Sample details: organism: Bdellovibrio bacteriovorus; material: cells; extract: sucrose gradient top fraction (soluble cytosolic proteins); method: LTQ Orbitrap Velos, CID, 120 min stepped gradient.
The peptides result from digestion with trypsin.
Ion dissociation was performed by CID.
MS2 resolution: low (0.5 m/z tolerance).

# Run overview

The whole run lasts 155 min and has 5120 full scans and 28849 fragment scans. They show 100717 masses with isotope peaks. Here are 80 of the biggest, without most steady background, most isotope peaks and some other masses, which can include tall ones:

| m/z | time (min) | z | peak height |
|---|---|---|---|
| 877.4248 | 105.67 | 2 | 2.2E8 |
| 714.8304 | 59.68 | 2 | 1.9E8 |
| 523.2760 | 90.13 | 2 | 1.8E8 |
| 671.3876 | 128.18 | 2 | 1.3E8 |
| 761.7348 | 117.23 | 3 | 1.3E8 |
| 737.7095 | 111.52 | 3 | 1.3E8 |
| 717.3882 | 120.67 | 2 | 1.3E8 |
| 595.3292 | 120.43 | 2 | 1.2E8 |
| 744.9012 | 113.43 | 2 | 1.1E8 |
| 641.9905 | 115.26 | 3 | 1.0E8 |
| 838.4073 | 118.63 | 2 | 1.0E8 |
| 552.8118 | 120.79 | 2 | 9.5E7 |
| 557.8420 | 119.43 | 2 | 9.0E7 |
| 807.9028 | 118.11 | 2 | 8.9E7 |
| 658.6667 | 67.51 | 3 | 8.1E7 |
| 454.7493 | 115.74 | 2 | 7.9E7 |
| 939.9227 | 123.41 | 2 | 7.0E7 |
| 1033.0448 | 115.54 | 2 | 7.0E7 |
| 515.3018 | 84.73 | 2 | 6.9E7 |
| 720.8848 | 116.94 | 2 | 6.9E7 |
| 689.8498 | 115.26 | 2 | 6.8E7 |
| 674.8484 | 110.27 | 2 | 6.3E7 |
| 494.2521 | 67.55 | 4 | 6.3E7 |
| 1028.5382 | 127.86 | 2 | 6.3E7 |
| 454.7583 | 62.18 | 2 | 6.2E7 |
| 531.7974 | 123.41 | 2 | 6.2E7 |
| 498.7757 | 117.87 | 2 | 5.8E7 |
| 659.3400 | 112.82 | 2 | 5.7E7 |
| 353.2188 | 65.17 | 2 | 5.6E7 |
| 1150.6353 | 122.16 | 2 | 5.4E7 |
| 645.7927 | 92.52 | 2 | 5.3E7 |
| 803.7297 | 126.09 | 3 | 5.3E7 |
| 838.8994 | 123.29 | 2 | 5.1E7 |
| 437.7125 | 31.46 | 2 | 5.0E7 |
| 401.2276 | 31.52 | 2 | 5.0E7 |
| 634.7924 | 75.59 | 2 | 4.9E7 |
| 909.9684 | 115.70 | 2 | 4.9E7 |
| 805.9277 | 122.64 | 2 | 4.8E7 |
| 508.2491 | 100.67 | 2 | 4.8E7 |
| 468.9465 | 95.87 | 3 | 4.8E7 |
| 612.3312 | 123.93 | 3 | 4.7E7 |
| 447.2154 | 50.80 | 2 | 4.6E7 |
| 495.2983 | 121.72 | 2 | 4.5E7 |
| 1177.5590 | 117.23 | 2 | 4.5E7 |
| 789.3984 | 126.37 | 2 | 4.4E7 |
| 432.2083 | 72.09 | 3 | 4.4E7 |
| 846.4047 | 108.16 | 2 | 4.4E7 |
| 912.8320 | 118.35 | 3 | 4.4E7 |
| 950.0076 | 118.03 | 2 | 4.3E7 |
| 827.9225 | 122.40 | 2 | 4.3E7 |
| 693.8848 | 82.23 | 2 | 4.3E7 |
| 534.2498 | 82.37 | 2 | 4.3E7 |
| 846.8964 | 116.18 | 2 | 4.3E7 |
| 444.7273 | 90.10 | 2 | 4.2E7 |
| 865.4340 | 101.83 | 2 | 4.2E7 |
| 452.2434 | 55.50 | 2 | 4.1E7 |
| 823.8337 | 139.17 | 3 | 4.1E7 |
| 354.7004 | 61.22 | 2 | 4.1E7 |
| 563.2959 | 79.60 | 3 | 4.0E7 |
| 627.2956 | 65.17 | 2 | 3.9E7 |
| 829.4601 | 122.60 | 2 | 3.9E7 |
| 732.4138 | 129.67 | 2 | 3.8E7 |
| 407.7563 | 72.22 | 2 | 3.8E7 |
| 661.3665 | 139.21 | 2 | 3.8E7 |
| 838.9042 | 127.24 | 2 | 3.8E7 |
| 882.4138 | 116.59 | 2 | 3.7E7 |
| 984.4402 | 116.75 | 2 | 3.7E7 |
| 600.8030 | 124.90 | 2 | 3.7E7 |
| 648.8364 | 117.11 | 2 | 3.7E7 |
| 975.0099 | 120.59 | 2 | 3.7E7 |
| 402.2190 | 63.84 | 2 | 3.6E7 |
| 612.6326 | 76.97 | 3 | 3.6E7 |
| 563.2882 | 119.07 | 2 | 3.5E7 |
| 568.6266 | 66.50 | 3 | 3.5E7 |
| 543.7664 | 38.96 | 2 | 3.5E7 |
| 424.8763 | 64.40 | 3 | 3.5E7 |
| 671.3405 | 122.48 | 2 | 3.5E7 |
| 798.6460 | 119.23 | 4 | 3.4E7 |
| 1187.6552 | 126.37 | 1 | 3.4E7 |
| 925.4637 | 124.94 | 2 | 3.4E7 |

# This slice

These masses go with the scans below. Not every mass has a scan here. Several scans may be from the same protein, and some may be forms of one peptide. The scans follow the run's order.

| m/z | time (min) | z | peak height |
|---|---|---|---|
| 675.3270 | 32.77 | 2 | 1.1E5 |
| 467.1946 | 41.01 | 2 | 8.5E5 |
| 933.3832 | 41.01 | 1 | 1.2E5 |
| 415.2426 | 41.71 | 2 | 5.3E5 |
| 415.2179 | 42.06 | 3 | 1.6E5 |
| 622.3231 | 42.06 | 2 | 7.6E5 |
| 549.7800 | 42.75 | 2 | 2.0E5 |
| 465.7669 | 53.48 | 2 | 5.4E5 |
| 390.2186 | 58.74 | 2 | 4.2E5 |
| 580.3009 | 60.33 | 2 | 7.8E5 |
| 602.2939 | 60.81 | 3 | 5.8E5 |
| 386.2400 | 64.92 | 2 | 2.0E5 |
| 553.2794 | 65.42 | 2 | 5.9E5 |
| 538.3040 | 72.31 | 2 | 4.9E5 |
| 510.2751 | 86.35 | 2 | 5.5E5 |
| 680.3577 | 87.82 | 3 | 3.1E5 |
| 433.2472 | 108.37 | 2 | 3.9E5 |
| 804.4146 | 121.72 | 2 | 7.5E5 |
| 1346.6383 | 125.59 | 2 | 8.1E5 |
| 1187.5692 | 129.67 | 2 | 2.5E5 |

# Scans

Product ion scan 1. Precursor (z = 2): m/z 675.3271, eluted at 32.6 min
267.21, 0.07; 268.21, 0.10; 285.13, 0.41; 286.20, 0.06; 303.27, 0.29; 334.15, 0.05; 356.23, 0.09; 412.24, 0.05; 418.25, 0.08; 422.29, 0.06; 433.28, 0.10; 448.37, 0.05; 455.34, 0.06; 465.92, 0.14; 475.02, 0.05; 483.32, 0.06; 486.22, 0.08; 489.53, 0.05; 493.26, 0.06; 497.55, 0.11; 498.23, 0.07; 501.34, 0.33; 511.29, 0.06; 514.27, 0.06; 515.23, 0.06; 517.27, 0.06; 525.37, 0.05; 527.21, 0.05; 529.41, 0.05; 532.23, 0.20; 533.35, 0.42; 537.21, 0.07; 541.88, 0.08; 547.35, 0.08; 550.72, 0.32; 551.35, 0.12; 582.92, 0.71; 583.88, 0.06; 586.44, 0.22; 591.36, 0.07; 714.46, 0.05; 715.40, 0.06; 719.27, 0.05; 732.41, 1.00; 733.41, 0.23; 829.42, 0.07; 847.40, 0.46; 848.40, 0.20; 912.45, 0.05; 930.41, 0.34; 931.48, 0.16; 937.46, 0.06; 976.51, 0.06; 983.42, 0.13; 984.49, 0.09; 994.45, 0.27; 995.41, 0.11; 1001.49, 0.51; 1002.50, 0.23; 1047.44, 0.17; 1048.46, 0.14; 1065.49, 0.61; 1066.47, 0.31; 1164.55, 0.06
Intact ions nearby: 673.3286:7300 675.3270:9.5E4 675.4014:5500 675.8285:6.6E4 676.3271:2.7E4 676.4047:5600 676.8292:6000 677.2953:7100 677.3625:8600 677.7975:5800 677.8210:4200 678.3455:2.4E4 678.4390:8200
First choice: NAVAM(ox)DSLNDRK
How sure: 0.99
Protein: Putative lipoprotein (Bd0275, Q6MR26)
Fragment annotation:
b3-H2O 267.21
b3-NH3 268.21
b3 285.13
y2 303.27
b4 356.23
y3 418.25
b5-NH3 486.22
y4-H2O 514.27
y4-NH3 515.23
y4 532.23
y9 2+ 533.35
y10 2+ 582.92
y6-H2O 714.46
y6-NH3 715.40
y6 732.41
y6 13C 733.41
y7-H2O 829.42
y7 847.40
y7 13C 848.40
y8-H2O 976.51
y8 994.45
y8 13C 995.41
b10 1047.44
y9 1065.49
y9 13C 1066.47
y10 1164.55

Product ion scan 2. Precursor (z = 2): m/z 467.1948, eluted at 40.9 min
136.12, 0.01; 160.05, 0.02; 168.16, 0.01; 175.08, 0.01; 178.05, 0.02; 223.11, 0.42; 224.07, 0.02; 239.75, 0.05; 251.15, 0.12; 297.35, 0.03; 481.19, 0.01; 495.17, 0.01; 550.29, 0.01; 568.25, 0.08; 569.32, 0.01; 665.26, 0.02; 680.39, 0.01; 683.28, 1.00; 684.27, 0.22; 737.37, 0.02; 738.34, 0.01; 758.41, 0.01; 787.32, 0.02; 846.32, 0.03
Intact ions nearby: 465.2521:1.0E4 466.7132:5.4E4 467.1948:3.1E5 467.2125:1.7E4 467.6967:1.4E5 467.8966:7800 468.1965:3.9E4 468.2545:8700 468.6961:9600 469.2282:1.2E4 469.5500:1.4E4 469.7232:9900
First choice: SYDEYEK
How sure: 0.99
Protein: Putative lipoprotein (Bd0275, Q6MR26)
Fragment annotation:
imm. Y 136.12
a2 223.11
b2 251.15
b4 495.17
y4-H2O 550.29
y4 568.25
y4 13C 569.32
y5-H2O 665.26
y5 683.28
y5 13C 684.27
b6 787.32
y6 846.32

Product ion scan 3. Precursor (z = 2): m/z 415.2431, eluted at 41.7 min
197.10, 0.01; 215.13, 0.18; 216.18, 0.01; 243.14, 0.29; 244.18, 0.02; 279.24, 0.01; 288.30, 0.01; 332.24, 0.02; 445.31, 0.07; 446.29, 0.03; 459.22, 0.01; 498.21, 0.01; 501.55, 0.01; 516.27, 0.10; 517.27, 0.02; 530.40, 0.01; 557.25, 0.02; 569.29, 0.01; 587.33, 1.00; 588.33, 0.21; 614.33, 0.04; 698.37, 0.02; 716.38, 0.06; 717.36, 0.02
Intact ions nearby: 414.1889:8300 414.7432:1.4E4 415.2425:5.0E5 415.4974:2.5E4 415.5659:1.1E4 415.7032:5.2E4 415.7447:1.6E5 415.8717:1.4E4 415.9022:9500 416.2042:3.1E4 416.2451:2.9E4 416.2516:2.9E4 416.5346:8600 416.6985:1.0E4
First choice: LEAAINAK
How sure: 0.99
Protein: Aspartate aminotransferase (aspC, Q6MQ59)
Fragment annotation:
a2 215.13
b2 243.14
y3 332.24
y4 445.31
y5 516.27
y5 13C 517.27
y6 587.33
y6 13C 588.33
y7 716.38
y7 13C 717.36

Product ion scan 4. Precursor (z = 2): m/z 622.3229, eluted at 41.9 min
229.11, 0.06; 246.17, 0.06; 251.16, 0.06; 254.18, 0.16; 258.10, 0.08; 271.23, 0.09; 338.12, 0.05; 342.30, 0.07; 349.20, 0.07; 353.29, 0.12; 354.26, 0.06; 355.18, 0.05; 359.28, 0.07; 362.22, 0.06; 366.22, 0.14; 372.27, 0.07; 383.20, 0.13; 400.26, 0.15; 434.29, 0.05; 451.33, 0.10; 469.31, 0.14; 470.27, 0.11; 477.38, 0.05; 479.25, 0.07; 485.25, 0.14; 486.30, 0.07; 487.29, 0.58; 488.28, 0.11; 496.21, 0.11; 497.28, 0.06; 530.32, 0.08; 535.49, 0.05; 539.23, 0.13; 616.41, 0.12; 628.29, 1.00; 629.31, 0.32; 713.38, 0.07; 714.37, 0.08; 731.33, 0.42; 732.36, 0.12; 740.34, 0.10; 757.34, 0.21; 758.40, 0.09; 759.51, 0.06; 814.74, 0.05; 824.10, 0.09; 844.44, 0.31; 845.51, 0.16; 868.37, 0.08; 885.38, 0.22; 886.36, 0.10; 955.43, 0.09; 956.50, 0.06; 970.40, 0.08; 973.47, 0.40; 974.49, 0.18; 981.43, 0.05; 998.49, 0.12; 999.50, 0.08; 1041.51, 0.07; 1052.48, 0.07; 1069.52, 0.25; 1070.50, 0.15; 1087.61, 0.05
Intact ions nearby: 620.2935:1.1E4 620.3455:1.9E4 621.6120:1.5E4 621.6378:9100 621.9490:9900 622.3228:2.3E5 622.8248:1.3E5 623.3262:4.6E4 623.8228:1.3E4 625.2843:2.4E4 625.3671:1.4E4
First choice: NREIDEQIAR
How sure: 0.99
Protein: Putative lipoprotein (Bd0275, Q6MR26)
Fragment annotation:
y2-NH3 229.11
y2 246.17
b2-NH3 254.18
b2 271.23
y3-NH3 342.30
y3 359.28
y6 2+ 366.22
a3 372.27
b3-NH3 383.20
b3 400.26
y4-H2O 469.31
a4 485.25
y4 487.29
y4 13C 488.28
b4-NH3 496.21
y5 616.41
b5 628.29
b5 13C 629.31
y6-H2O 713.38
y6-NH3 714.37
y6 731.33
y6 13C 732.36
b6-NH3 740.34
b6 757.34
b6 13C 758.40
y7 844.44
y7 13C 845.51
b7-NH3 868.37
b7 885.38
b7 13C 886.36
y8-H2O 955.43
a8 970.40
y8 973.47
y8 13C 974.49
b8-NH3 981.43
b8 998.49
b8 13C 999.50
a9 1041.51
b9-NH3 1052.48
b9 1069.52
b9 13C 1070.50

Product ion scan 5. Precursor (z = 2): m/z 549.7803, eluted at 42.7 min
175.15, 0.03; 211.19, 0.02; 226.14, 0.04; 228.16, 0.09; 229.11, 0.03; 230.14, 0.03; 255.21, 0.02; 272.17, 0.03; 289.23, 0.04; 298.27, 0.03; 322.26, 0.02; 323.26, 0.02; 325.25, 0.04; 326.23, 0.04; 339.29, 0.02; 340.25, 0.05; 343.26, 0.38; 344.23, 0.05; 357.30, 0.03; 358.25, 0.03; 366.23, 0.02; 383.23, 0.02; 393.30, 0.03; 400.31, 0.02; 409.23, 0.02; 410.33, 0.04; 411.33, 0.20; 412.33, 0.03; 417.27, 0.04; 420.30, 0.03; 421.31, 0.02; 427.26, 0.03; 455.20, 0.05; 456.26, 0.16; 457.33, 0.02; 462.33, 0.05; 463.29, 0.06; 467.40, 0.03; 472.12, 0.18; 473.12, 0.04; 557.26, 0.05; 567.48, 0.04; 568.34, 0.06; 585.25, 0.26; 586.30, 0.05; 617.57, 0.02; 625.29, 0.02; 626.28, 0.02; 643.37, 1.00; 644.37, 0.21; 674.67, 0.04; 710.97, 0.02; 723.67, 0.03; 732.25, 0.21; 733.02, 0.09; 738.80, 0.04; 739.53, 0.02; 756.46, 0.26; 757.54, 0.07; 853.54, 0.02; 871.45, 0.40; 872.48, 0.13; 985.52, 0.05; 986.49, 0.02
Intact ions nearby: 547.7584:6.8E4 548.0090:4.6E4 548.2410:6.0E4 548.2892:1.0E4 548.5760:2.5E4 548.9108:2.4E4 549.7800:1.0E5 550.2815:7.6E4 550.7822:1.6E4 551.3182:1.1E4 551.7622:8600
First choice: INDIEPQNR
How sure: 0.99
Protein: ABC-type maltose transport, ATP binding protein (malK, Q6MNM2)
Fragment annotation:
y1 175.15
b2-NH3 211.19
b2 228.16
y2-NH3 272.17
y2 289.23
b3-H2O 325.25
b3-NH3 326.23
b3 343.26
y3-NH3 400.31
y3 417.27
b4 456.26
b4 13C 457.33
b5-NH3 568.34
b5 585.25
b5 13C 586.30
y5-H2O 625.29
y5 643.37
y5 13C 644.37
y6 756.46
y6 13C 757.54
y7-H2O 853.54
y7 871.45
y7 13C 872.48
y8 985.52
y8 13C 986.49

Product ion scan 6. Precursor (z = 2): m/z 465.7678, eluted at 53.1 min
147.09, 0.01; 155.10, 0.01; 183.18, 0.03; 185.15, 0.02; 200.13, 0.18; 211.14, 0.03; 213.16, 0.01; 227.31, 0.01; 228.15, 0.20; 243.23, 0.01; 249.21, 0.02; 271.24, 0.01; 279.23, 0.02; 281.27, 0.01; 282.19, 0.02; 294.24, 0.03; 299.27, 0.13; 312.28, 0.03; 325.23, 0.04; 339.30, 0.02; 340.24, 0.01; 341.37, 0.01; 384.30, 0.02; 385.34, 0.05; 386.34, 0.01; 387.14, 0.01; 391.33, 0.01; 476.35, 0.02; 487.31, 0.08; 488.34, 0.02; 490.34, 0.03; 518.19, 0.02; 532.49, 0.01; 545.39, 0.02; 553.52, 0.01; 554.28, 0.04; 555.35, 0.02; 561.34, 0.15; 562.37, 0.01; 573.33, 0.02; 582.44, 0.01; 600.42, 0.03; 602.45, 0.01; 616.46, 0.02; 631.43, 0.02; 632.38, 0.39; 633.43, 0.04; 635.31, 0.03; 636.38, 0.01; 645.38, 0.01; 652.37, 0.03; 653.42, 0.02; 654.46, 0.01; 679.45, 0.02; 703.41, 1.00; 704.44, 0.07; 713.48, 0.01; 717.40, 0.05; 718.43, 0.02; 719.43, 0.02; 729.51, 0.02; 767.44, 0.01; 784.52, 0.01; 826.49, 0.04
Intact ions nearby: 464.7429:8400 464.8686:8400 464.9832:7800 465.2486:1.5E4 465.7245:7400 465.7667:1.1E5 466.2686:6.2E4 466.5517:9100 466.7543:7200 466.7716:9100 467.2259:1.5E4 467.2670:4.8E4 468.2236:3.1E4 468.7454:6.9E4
First choice: NLAAAEITK
How sure: 0.98
Protein: ABC-type maltose transport, ATP binding protein (malK, Q6MNM2)
Fragment annotation:
a2 200.13
b2-NH3 211.14
b2 228.15
b3-NH3 282.19
b3 299.27
y4 490.34
y5 561.34
y5 13C 562.37
y6 632.38
y6 13C 633.43
y7 703.41
y7 13C 704.44

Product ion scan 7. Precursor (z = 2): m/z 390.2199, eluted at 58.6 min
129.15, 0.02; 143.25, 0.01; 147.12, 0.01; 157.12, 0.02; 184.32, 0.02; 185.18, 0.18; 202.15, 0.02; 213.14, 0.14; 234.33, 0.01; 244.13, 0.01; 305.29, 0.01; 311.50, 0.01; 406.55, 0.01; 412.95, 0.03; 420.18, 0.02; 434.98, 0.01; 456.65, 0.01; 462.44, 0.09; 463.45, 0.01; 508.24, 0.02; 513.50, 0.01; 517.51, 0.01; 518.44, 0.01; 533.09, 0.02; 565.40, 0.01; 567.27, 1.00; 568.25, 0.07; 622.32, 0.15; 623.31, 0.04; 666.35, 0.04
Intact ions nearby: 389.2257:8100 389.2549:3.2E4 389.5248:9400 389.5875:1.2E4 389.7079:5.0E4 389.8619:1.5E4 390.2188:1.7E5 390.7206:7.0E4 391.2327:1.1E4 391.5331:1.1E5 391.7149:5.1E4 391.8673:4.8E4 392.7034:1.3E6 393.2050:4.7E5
First choice: LVFDGTK
How sure: 0.99
Protein: Aspartate aminotransferase (aspC, Q6MQ59)
Fragment annotation:
a2 185.18
b2 213.14
y5 567.27
y5 13C 568.25
y6 666.35

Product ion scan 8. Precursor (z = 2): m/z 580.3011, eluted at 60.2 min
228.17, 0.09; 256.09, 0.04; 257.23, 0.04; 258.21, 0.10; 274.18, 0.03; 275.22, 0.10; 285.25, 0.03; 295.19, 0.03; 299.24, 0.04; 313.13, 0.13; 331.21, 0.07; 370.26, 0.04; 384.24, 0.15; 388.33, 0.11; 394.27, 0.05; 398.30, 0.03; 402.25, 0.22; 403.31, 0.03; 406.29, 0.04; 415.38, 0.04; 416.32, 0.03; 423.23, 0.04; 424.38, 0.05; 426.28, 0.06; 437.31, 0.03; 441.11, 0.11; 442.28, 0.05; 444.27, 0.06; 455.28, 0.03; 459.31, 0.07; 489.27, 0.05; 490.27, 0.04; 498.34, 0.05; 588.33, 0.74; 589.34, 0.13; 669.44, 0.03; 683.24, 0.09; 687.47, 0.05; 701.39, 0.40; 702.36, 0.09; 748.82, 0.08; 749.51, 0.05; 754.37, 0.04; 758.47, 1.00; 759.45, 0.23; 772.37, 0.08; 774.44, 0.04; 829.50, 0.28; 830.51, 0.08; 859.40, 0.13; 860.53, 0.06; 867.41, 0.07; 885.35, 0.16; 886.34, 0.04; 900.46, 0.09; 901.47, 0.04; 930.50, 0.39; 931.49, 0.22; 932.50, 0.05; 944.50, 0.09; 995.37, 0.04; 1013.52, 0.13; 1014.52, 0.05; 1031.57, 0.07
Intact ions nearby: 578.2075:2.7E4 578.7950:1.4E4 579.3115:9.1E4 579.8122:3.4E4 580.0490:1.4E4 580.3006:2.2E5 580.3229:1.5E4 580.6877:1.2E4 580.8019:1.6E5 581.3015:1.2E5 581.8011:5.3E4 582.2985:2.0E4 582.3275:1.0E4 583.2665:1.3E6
First choice: GASDAGIEAIQK
How sure: 0.99
Protein: Aspartate aminotransferase (aspC, Q6MQ59)
Fragment annotation:
y2-H2O 257.23
y2-NH3 258.21
y2 275.22
b4-H2O 313.13
b4 331.21
y3-H2O 370.26
b5-H2O 384.24
y3 388.33
b5 402.25
b5 13C 403.31
y8 2+ 415.38
b6-H2O 441.11
y4 459.31
y5 588.33
y5 13C 589.34
b8-H2O 683.24
y6 701.39
y6 13C 702.36
b9-H2O 754.37
y7 758.47
y7 13C 759.45
b9 772.37
y8 829.50
y8 13C 830.51
b10-H2O 867.41
b10 885.35
b10 13C 886.34
y9 944.50
b11 1013.52
y10 1031.57

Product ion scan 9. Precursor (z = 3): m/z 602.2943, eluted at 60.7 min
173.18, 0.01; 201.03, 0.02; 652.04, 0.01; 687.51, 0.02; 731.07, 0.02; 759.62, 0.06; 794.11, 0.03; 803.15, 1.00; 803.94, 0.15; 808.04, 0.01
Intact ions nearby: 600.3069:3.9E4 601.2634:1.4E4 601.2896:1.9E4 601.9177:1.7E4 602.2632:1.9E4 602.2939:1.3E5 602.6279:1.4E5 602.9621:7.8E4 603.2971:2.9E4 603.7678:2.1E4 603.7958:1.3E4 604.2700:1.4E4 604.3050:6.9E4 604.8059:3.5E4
First choice: TVSGSANNLLADRDEDK
How sure: 0.90
Protein: D-Ala-D-Ala carboxypeptidase 3 (S13) family (dacB, Q6MIC0)
Fragment annotation:
b2 201.03
y12 2+ 687.51
y13 2+ 731.07
y14 2+ 759.62
y15-H2O 2+ 794.11
y15 2+ 803.15

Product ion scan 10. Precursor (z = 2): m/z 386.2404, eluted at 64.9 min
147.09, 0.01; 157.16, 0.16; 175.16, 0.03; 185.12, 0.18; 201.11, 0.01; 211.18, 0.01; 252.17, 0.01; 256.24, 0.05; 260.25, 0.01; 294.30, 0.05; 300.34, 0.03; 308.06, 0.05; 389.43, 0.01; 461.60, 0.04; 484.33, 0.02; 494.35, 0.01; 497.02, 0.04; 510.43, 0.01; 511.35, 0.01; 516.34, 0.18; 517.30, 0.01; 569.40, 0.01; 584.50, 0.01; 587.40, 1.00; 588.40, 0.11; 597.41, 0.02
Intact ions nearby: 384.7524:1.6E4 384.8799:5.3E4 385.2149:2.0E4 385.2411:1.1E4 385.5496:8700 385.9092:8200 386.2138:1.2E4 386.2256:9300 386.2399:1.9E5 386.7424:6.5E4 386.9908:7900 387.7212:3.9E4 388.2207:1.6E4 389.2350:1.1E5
First choice: ALAEVLR
How sure: 0.90
Protein: Aspartate aminotransferase (aspC, Q6MQ59)
Fragment annotation:
a2 or y1-H2O 157.16
y1 175.16
b2 185.12
b3 256.24
y5 2+ 294.30
b5 484.33
y4 516.34
y4 13C 517.30
y5 587.40
y5 13C 588.40
b6 597.41

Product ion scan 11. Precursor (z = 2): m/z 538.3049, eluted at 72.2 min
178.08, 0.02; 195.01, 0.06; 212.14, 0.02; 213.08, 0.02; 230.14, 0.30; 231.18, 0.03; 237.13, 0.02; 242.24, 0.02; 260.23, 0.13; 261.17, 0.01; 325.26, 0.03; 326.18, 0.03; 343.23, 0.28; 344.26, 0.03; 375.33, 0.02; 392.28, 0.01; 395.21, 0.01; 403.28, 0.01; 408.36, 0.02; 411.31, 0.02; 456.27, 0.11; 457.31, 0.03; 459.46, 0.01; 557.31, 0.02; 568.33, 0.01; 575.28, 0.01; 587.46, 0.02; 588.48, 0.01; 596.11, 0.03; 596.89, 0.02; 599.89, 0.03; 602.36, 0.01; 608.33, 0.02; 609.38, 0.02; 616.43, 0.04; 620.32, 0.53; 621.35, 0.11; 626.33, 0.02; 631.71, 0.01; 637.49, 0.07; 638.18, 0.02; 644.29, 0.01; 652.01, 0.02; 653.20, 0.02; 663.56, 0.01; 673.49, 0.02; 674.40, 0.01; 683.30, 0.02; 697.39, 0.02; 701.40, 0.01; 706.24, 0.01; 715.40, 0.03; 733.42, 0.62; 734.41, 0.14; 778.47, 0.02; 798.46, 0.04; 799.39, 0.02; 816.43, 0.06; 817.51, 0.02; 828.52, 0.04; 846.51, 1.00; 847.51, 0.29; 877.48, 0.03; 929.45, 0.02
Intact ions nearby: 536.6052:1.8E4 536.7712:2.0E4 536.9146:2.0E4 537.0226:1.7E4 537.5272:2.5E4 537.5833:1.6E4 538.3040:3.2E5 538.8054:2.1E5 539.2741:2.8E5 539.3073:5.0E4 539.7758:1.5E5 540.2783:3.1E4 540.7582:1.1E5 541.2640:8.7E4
First choice: TQLLTSGDLK
How sure: 0.99
Protein: D-Ala-D-Ala carboxypeptidase 3 (S13) family (dacB, Q6MIC0)
Fragment annotation:
b2-H2O 212.14
b2 230.14
y2 260.23
b3-H2O 325.26
b3-NH3 326.18
b3 343.23
y3 375.33
b4 456.27
b4 13C 457.31
b5 557.31
a6 616.43
y6 620.32
y6 13C 621.35
y7-H2O 715.40
y7 733.42
y7 13C 734.41
b8-H2O 798.46
b8 816.43
b8 13C 817.51
y8-H2O 828.52
y8 846.51
y8 13C 847.51
b9 929.45

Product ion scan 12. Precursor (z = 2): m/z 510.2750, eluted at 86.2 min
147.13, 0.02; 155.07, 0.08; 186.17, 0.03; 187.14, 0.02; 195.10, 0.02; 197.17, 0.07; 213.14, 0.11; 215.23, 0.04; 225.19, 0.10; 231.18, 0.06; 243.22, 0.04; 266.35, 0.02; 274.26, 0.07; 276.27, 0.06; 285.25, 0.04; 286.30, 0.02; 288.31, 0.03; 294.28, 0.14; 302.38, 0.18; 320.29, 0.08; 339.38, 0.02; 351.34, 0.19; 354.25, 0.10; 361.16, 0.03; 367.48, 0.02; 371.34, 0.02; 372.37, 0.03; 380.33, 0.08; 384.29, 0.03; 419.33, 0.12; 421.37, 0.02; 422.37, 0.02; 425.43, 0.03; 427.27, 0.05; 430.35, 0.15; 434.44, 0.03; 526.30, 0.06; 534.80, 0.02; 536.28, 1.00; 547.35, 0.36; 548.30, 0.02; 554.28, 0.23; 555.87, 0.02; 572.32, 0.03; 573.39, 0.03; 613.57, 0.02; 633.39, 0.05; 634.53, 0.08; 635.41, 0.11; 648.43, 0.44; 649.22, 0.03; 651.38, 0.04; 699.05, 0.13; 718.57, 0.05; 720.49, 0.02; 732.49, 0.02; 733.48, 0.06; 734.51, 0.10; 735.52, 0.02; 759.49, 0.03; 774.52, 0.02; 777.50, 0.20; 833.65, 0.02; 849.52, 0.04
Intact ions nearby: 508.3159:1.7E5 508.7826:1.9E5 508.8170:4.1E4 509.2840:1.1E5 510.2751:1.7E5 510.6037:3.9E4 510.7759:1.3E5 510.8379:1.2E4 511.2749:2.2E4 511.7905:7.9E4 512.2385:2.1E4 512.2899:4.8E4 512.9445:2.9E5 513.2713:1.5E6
First choice: ELETVPGFK
How sure: 0.99
Protein: Aspartate aminotransferase (aspC, Q6MQ59)
Fragment annotation:
y1 147.13
a2 215.23
b2-H2O 225.19
b2 243.22
y5 2+ 274.26
y2-H2O 276.27
y2 294.28
y3 351.34
b3-H2O 354.25
b3 372.37
y7-H2O 2+ 380.33
y4-H2O 430.35
y5 547.35
y5 13C 548.30
b5-H2O 554.28
b5 572.32
y6 648.43
b6-H2O 651.38
y7-H2O 759.49
y7 777.50

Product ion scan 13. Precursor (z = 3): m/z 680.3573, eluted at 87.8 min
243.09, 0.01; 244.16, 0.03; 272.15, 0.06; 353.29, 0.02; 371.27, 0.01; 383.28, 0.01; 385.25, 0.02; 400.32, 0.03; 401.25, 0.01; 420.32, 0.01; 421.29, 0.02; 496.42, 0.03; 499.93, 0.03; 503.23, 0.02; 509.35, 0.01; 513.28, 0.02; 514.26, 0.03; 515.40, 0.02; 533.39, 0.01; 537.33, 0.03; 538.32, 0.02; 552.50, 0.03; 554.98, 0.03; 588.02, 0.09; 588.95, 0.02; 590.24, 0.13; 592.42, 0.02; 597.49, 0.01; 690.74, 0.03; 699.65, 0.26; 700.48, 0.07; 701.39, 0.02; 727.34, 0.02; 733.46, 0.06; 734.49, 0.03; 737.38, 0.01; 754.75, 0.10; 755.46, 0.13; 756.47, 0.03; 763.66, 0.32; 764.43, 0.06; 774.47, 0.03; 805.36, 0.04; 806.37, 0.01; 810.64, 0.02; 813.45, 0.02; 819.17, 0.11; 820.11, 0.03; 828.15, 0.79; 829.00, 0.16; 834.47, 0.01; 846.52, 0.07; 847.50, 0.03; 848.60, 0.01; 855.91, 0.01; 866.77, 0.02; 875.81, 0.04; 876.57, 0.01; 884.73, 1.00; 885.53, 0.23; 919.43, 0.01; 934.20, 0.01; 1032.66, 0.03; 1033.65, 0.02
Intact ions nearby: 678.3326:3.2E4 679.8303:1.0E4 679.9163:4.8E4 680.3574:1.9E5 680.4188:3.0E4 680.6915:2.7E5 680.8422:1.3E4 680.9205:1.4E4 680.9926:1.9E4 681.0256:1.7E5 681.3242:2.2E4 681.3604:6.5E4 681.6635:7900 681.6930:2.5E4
First choice: DGVIEQIGTPSEIYHRPK
How sure: 0.99
Protein: ABC-type maltose transport, ATP binding protein (malK, Q6MNM2)
Fragment annotation:
b3 272.15
b4 385.25
y3 400.32
b5 514.26
y4 537.33
y15 3+ 590.24
y12 2+ 699.65
y13-H2O 2+ or y13-NH3 2+ 754.75
b7 755.46
b7 13C 756.47
y13 2+ 763.66
y6 813.45
y14-H2O 2+ 819.17
y14 2+ 828.15
y15 2+ 884.73

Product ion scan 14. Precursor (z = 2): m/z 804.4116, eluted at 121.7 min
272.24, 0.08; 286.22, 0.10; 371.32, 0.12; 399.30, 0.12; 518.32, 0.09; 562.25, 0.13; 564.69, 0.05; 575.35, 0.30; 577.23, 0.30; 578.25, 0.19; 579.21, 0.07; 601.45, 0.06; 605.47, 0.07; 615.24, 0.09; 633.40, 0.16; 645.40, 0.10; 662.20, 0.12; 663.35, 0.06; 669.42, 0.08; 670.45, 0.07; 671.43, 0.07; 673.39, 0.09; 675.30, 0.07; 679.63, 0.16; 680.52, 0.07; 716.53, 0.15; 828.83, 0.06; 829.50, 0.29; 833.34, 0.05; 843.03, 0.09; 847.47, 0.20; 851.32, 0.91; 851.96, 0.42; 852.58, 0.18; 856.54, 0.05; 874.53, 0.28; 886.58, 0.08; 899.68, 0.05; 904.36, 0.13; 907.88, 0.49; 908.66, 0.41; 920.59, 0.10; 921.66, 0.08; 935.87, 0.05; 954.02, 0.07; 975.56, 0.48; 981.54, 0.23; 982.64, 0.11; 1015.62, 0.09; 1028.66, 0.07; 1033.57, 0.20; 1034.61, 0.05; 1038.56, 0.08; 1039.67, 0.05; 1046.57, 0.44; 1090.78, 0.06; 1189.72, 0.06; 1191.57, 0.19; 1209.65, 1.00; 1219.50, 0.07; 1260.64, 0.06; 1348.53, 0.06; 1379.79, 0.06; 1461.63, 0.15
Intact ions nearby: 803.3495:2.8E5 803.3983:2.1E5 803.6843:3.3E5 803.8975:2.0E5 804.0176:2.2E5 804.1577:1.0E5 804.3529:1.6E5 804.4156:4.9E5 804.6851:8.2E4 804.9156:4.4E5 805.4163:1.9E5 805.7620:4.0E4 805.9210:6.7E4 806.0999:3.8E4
First choice: DLGIYATIGEGEELK
How sure: 0.99
Protein: D-Ala-D-Ala carboxypeptidase 3 (S13) family (dacB, Q6MIC0)
Fragment annotation:
b3 286.22
a4 or y3-H2O 371.32
b4 399.30
y4 518.32
b5 562.25
y5 575.35
b6-H2O 615.24
b6 633.40
y12 2+ 662.20
b8-H2O 829.50
b8 847.47
y8-H2O 856.54
y8 874.53
b9-H2O 886.58
y9 975.56
b10-H2O 1015.62
y10-H2O 1028.66
b10 1033.57
b10 13C 1034.61
y10 1046.57
b11 1090.78
y11-H2O or a12 1191.57
y11 1209.65
b12 1219.50
b13 1348.53
y13 1379.79
b14 1461.63

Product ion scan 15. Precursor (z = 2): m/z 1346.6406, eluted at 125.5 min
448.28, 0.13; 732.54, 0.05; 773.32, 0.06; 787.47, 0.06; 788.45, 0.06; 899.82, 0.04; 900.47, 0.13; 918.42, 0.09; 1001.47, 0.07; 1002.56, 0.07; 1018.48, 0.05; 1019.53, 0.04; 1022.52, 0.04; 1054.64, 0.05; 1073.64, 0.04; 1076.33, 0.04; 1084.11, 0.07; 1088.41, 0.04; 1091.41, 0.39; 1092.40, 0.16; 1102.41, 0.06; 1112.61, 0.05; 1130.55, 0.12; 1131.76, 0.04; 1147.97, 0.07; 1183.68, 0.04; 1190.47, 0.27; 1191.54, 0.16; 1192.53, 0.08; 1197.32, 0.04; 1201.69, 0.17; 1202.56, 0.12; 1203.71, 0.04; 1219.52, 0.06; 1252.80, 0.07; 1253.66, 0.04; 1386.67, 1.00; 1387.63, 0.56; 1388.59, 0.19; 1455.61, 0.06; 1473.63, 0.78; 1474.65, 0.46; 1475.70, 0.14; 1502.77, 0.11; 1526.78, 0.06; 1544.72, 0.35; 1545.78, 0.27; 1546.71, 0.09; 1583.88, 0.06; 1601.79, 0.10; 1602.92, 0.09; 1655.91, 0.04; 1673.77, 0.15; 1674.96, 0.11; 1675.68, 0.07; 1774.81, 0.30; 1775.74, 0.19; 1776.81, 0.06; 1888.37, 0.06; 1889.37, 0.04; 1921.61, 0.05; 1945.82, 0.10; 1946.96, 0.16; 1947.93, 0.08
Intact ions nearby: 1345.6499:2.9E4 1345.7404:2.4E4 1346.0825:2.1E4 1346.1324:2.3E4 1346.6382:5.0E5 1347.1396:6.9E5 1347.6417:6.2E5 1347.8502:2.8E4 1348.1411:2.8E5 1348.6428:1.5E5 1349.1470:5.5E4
First choice: unassigned

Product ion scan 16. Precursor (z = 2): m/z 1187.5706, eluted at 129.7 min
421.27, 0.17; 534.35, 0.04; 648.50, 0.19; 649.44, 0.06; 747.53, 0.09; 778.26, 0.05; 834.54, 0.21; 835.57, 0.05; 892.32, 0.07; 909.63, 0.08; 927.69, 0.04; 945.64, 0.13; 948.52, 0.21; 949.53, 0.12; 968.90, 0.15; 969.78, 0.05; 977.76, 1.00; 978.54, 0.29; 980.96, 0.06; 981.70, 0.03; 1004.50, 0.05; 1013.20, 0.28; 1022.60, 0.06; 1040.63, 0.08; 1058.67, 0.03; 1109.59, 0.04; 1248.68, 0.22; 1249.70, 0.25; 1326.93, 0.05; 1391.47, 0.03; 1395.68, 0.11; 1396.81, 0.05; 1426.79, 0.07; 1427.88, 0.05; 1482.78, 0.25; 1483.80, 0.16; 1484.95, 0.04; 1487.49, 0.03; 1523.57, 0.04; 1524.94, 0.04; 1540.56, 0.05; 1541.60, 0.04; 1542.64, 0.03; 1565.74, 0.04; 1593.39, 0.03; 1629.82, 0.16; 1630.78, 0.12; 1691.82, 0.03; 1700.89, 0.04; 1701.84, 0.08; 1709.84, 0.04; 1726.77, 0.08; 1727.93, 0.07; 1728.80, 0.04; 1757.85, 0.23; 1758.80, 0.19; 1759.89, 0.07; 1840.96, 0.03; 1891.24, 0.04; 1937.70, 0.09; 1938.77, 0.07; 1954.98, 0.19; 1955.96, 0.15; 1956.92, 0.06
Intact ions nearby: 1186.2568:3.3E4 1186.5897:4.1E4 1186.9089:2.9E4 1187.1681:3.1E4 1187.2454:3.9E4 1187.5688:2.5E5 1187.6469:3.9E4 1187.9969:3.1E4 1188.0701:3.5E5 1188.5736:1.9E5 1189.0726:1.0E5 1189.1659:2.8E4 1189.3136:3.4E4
First choice: AYDAPVGAM(ox)SFNWNSVNIFVR
How sure: 0.99
Protein: D-Ala-D-Ala carboxypeptidase 3 (S13) family (dacB, Q6MIC0)
Fragment annotation:
y3 or b4 421.27
y4 534.35
y5 648.50
y5 13C 649.44
y6 747.53
y7 834.54
y7 13C 835.57
b9 892.32
y8 948.52
y8 13C 949.53
y17 2+ 977.76
y18 2+ 1013.20
y10 1248.68
y11 1395.68
y11 13C 1396.81
b13 1426.79
b13 13C 1427.88
y12 1482.78
y12 13C 1483.80
b14-NH3 1523.57
b14 1540.56
b14 13C 1541.60
y13 1629.82
y13 13C 1630.78
y14 1700.89
b16-NH3 1709.84
b16 1726.77
b16 13C 1727.93
y15 1757.85
y15 13C 1758.80
b17 1840.96

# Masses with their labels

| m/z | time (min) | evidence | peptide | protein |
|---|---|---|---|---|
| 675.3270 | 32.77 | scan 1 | NAVAM(ox)DSLNDRK | Putative lipoprotein (Q6MR26) |
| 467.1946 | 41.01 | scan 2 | SYDEYEK | Putative lipoprotein (Q6MR26) |
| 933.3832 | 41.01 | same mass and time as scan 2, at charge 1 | SYDEYEK | Putative lipoprotein (Q6MR26) |
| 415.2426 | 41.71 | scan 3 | LEAAINAK | aspC |
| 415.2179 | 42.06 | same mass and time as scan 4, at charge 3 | NREIDEQIAR | Putative lipoprotein (Q6MR26) |
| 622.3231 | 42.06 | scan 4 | NREIDEQIAR | Putative lipoprotein (Q6MR26) |
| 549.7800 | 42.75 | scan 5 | INDIEPQNR | malK |
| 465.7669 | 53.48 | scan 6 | NLAAAEITK | malK |
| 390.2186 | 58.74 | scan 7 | LVFDGTK | aspC |
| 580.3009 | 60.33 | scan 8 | GASDAGIEAIQK | aspC |
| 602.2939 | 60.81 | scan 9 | TVSGSANNLLADRDEDK | dacB |
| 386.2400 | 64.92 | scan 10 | ALAEVLR | aspC |
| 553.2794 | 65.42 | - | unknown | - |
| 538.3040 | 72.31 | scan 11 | TQLLTSGDLK | dacB |
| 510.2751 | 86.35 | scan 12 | ELETVPGFK | aspC |
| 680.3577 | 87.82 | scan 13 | DGVIEQIGTPSEIYHRPK | malK |
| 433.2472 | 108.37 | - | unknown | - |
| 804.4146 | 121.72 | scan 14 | DLGIYATIGEGEELK | dacB |
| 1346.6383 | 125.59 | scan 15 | unknown | - |
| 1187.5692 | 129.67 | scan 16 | AYDAPVGAM(ox)SFNWNSVNIFVR | dacB |

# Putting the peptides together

- Scans 1, 2 and 4: 3 peptides of Putative lipoprotein (Bd0275, Q6MR26). These scans cover residues 94-115 and 123-129 of its 147 residues.
- Scans 3, 7, 8, 10 and 12: 5 peptides of Aspartate aminotransferase (aspC, Q6MQ59). These scans cover residues 48-59, 157-164, 188-194, 210-216 and 309-317 of its 400 residues.
- Scans 5, 6 and 13: 3 peptides of ABC-type maltose transport, ATP binding protein (malK, Q6MNM2). These scans cover residues 67-75, 104-112 and 209-226 of its 347 residues.
- Scans 9, 11, 14 and 16: 4 peptides of D-Ala-D-Ala carboxypeptidase 3 (S13) family (dacB, Q6MIC0). These scans cover residues 5-19, 56-65, 131-151 and 178-194 of its 436 residues.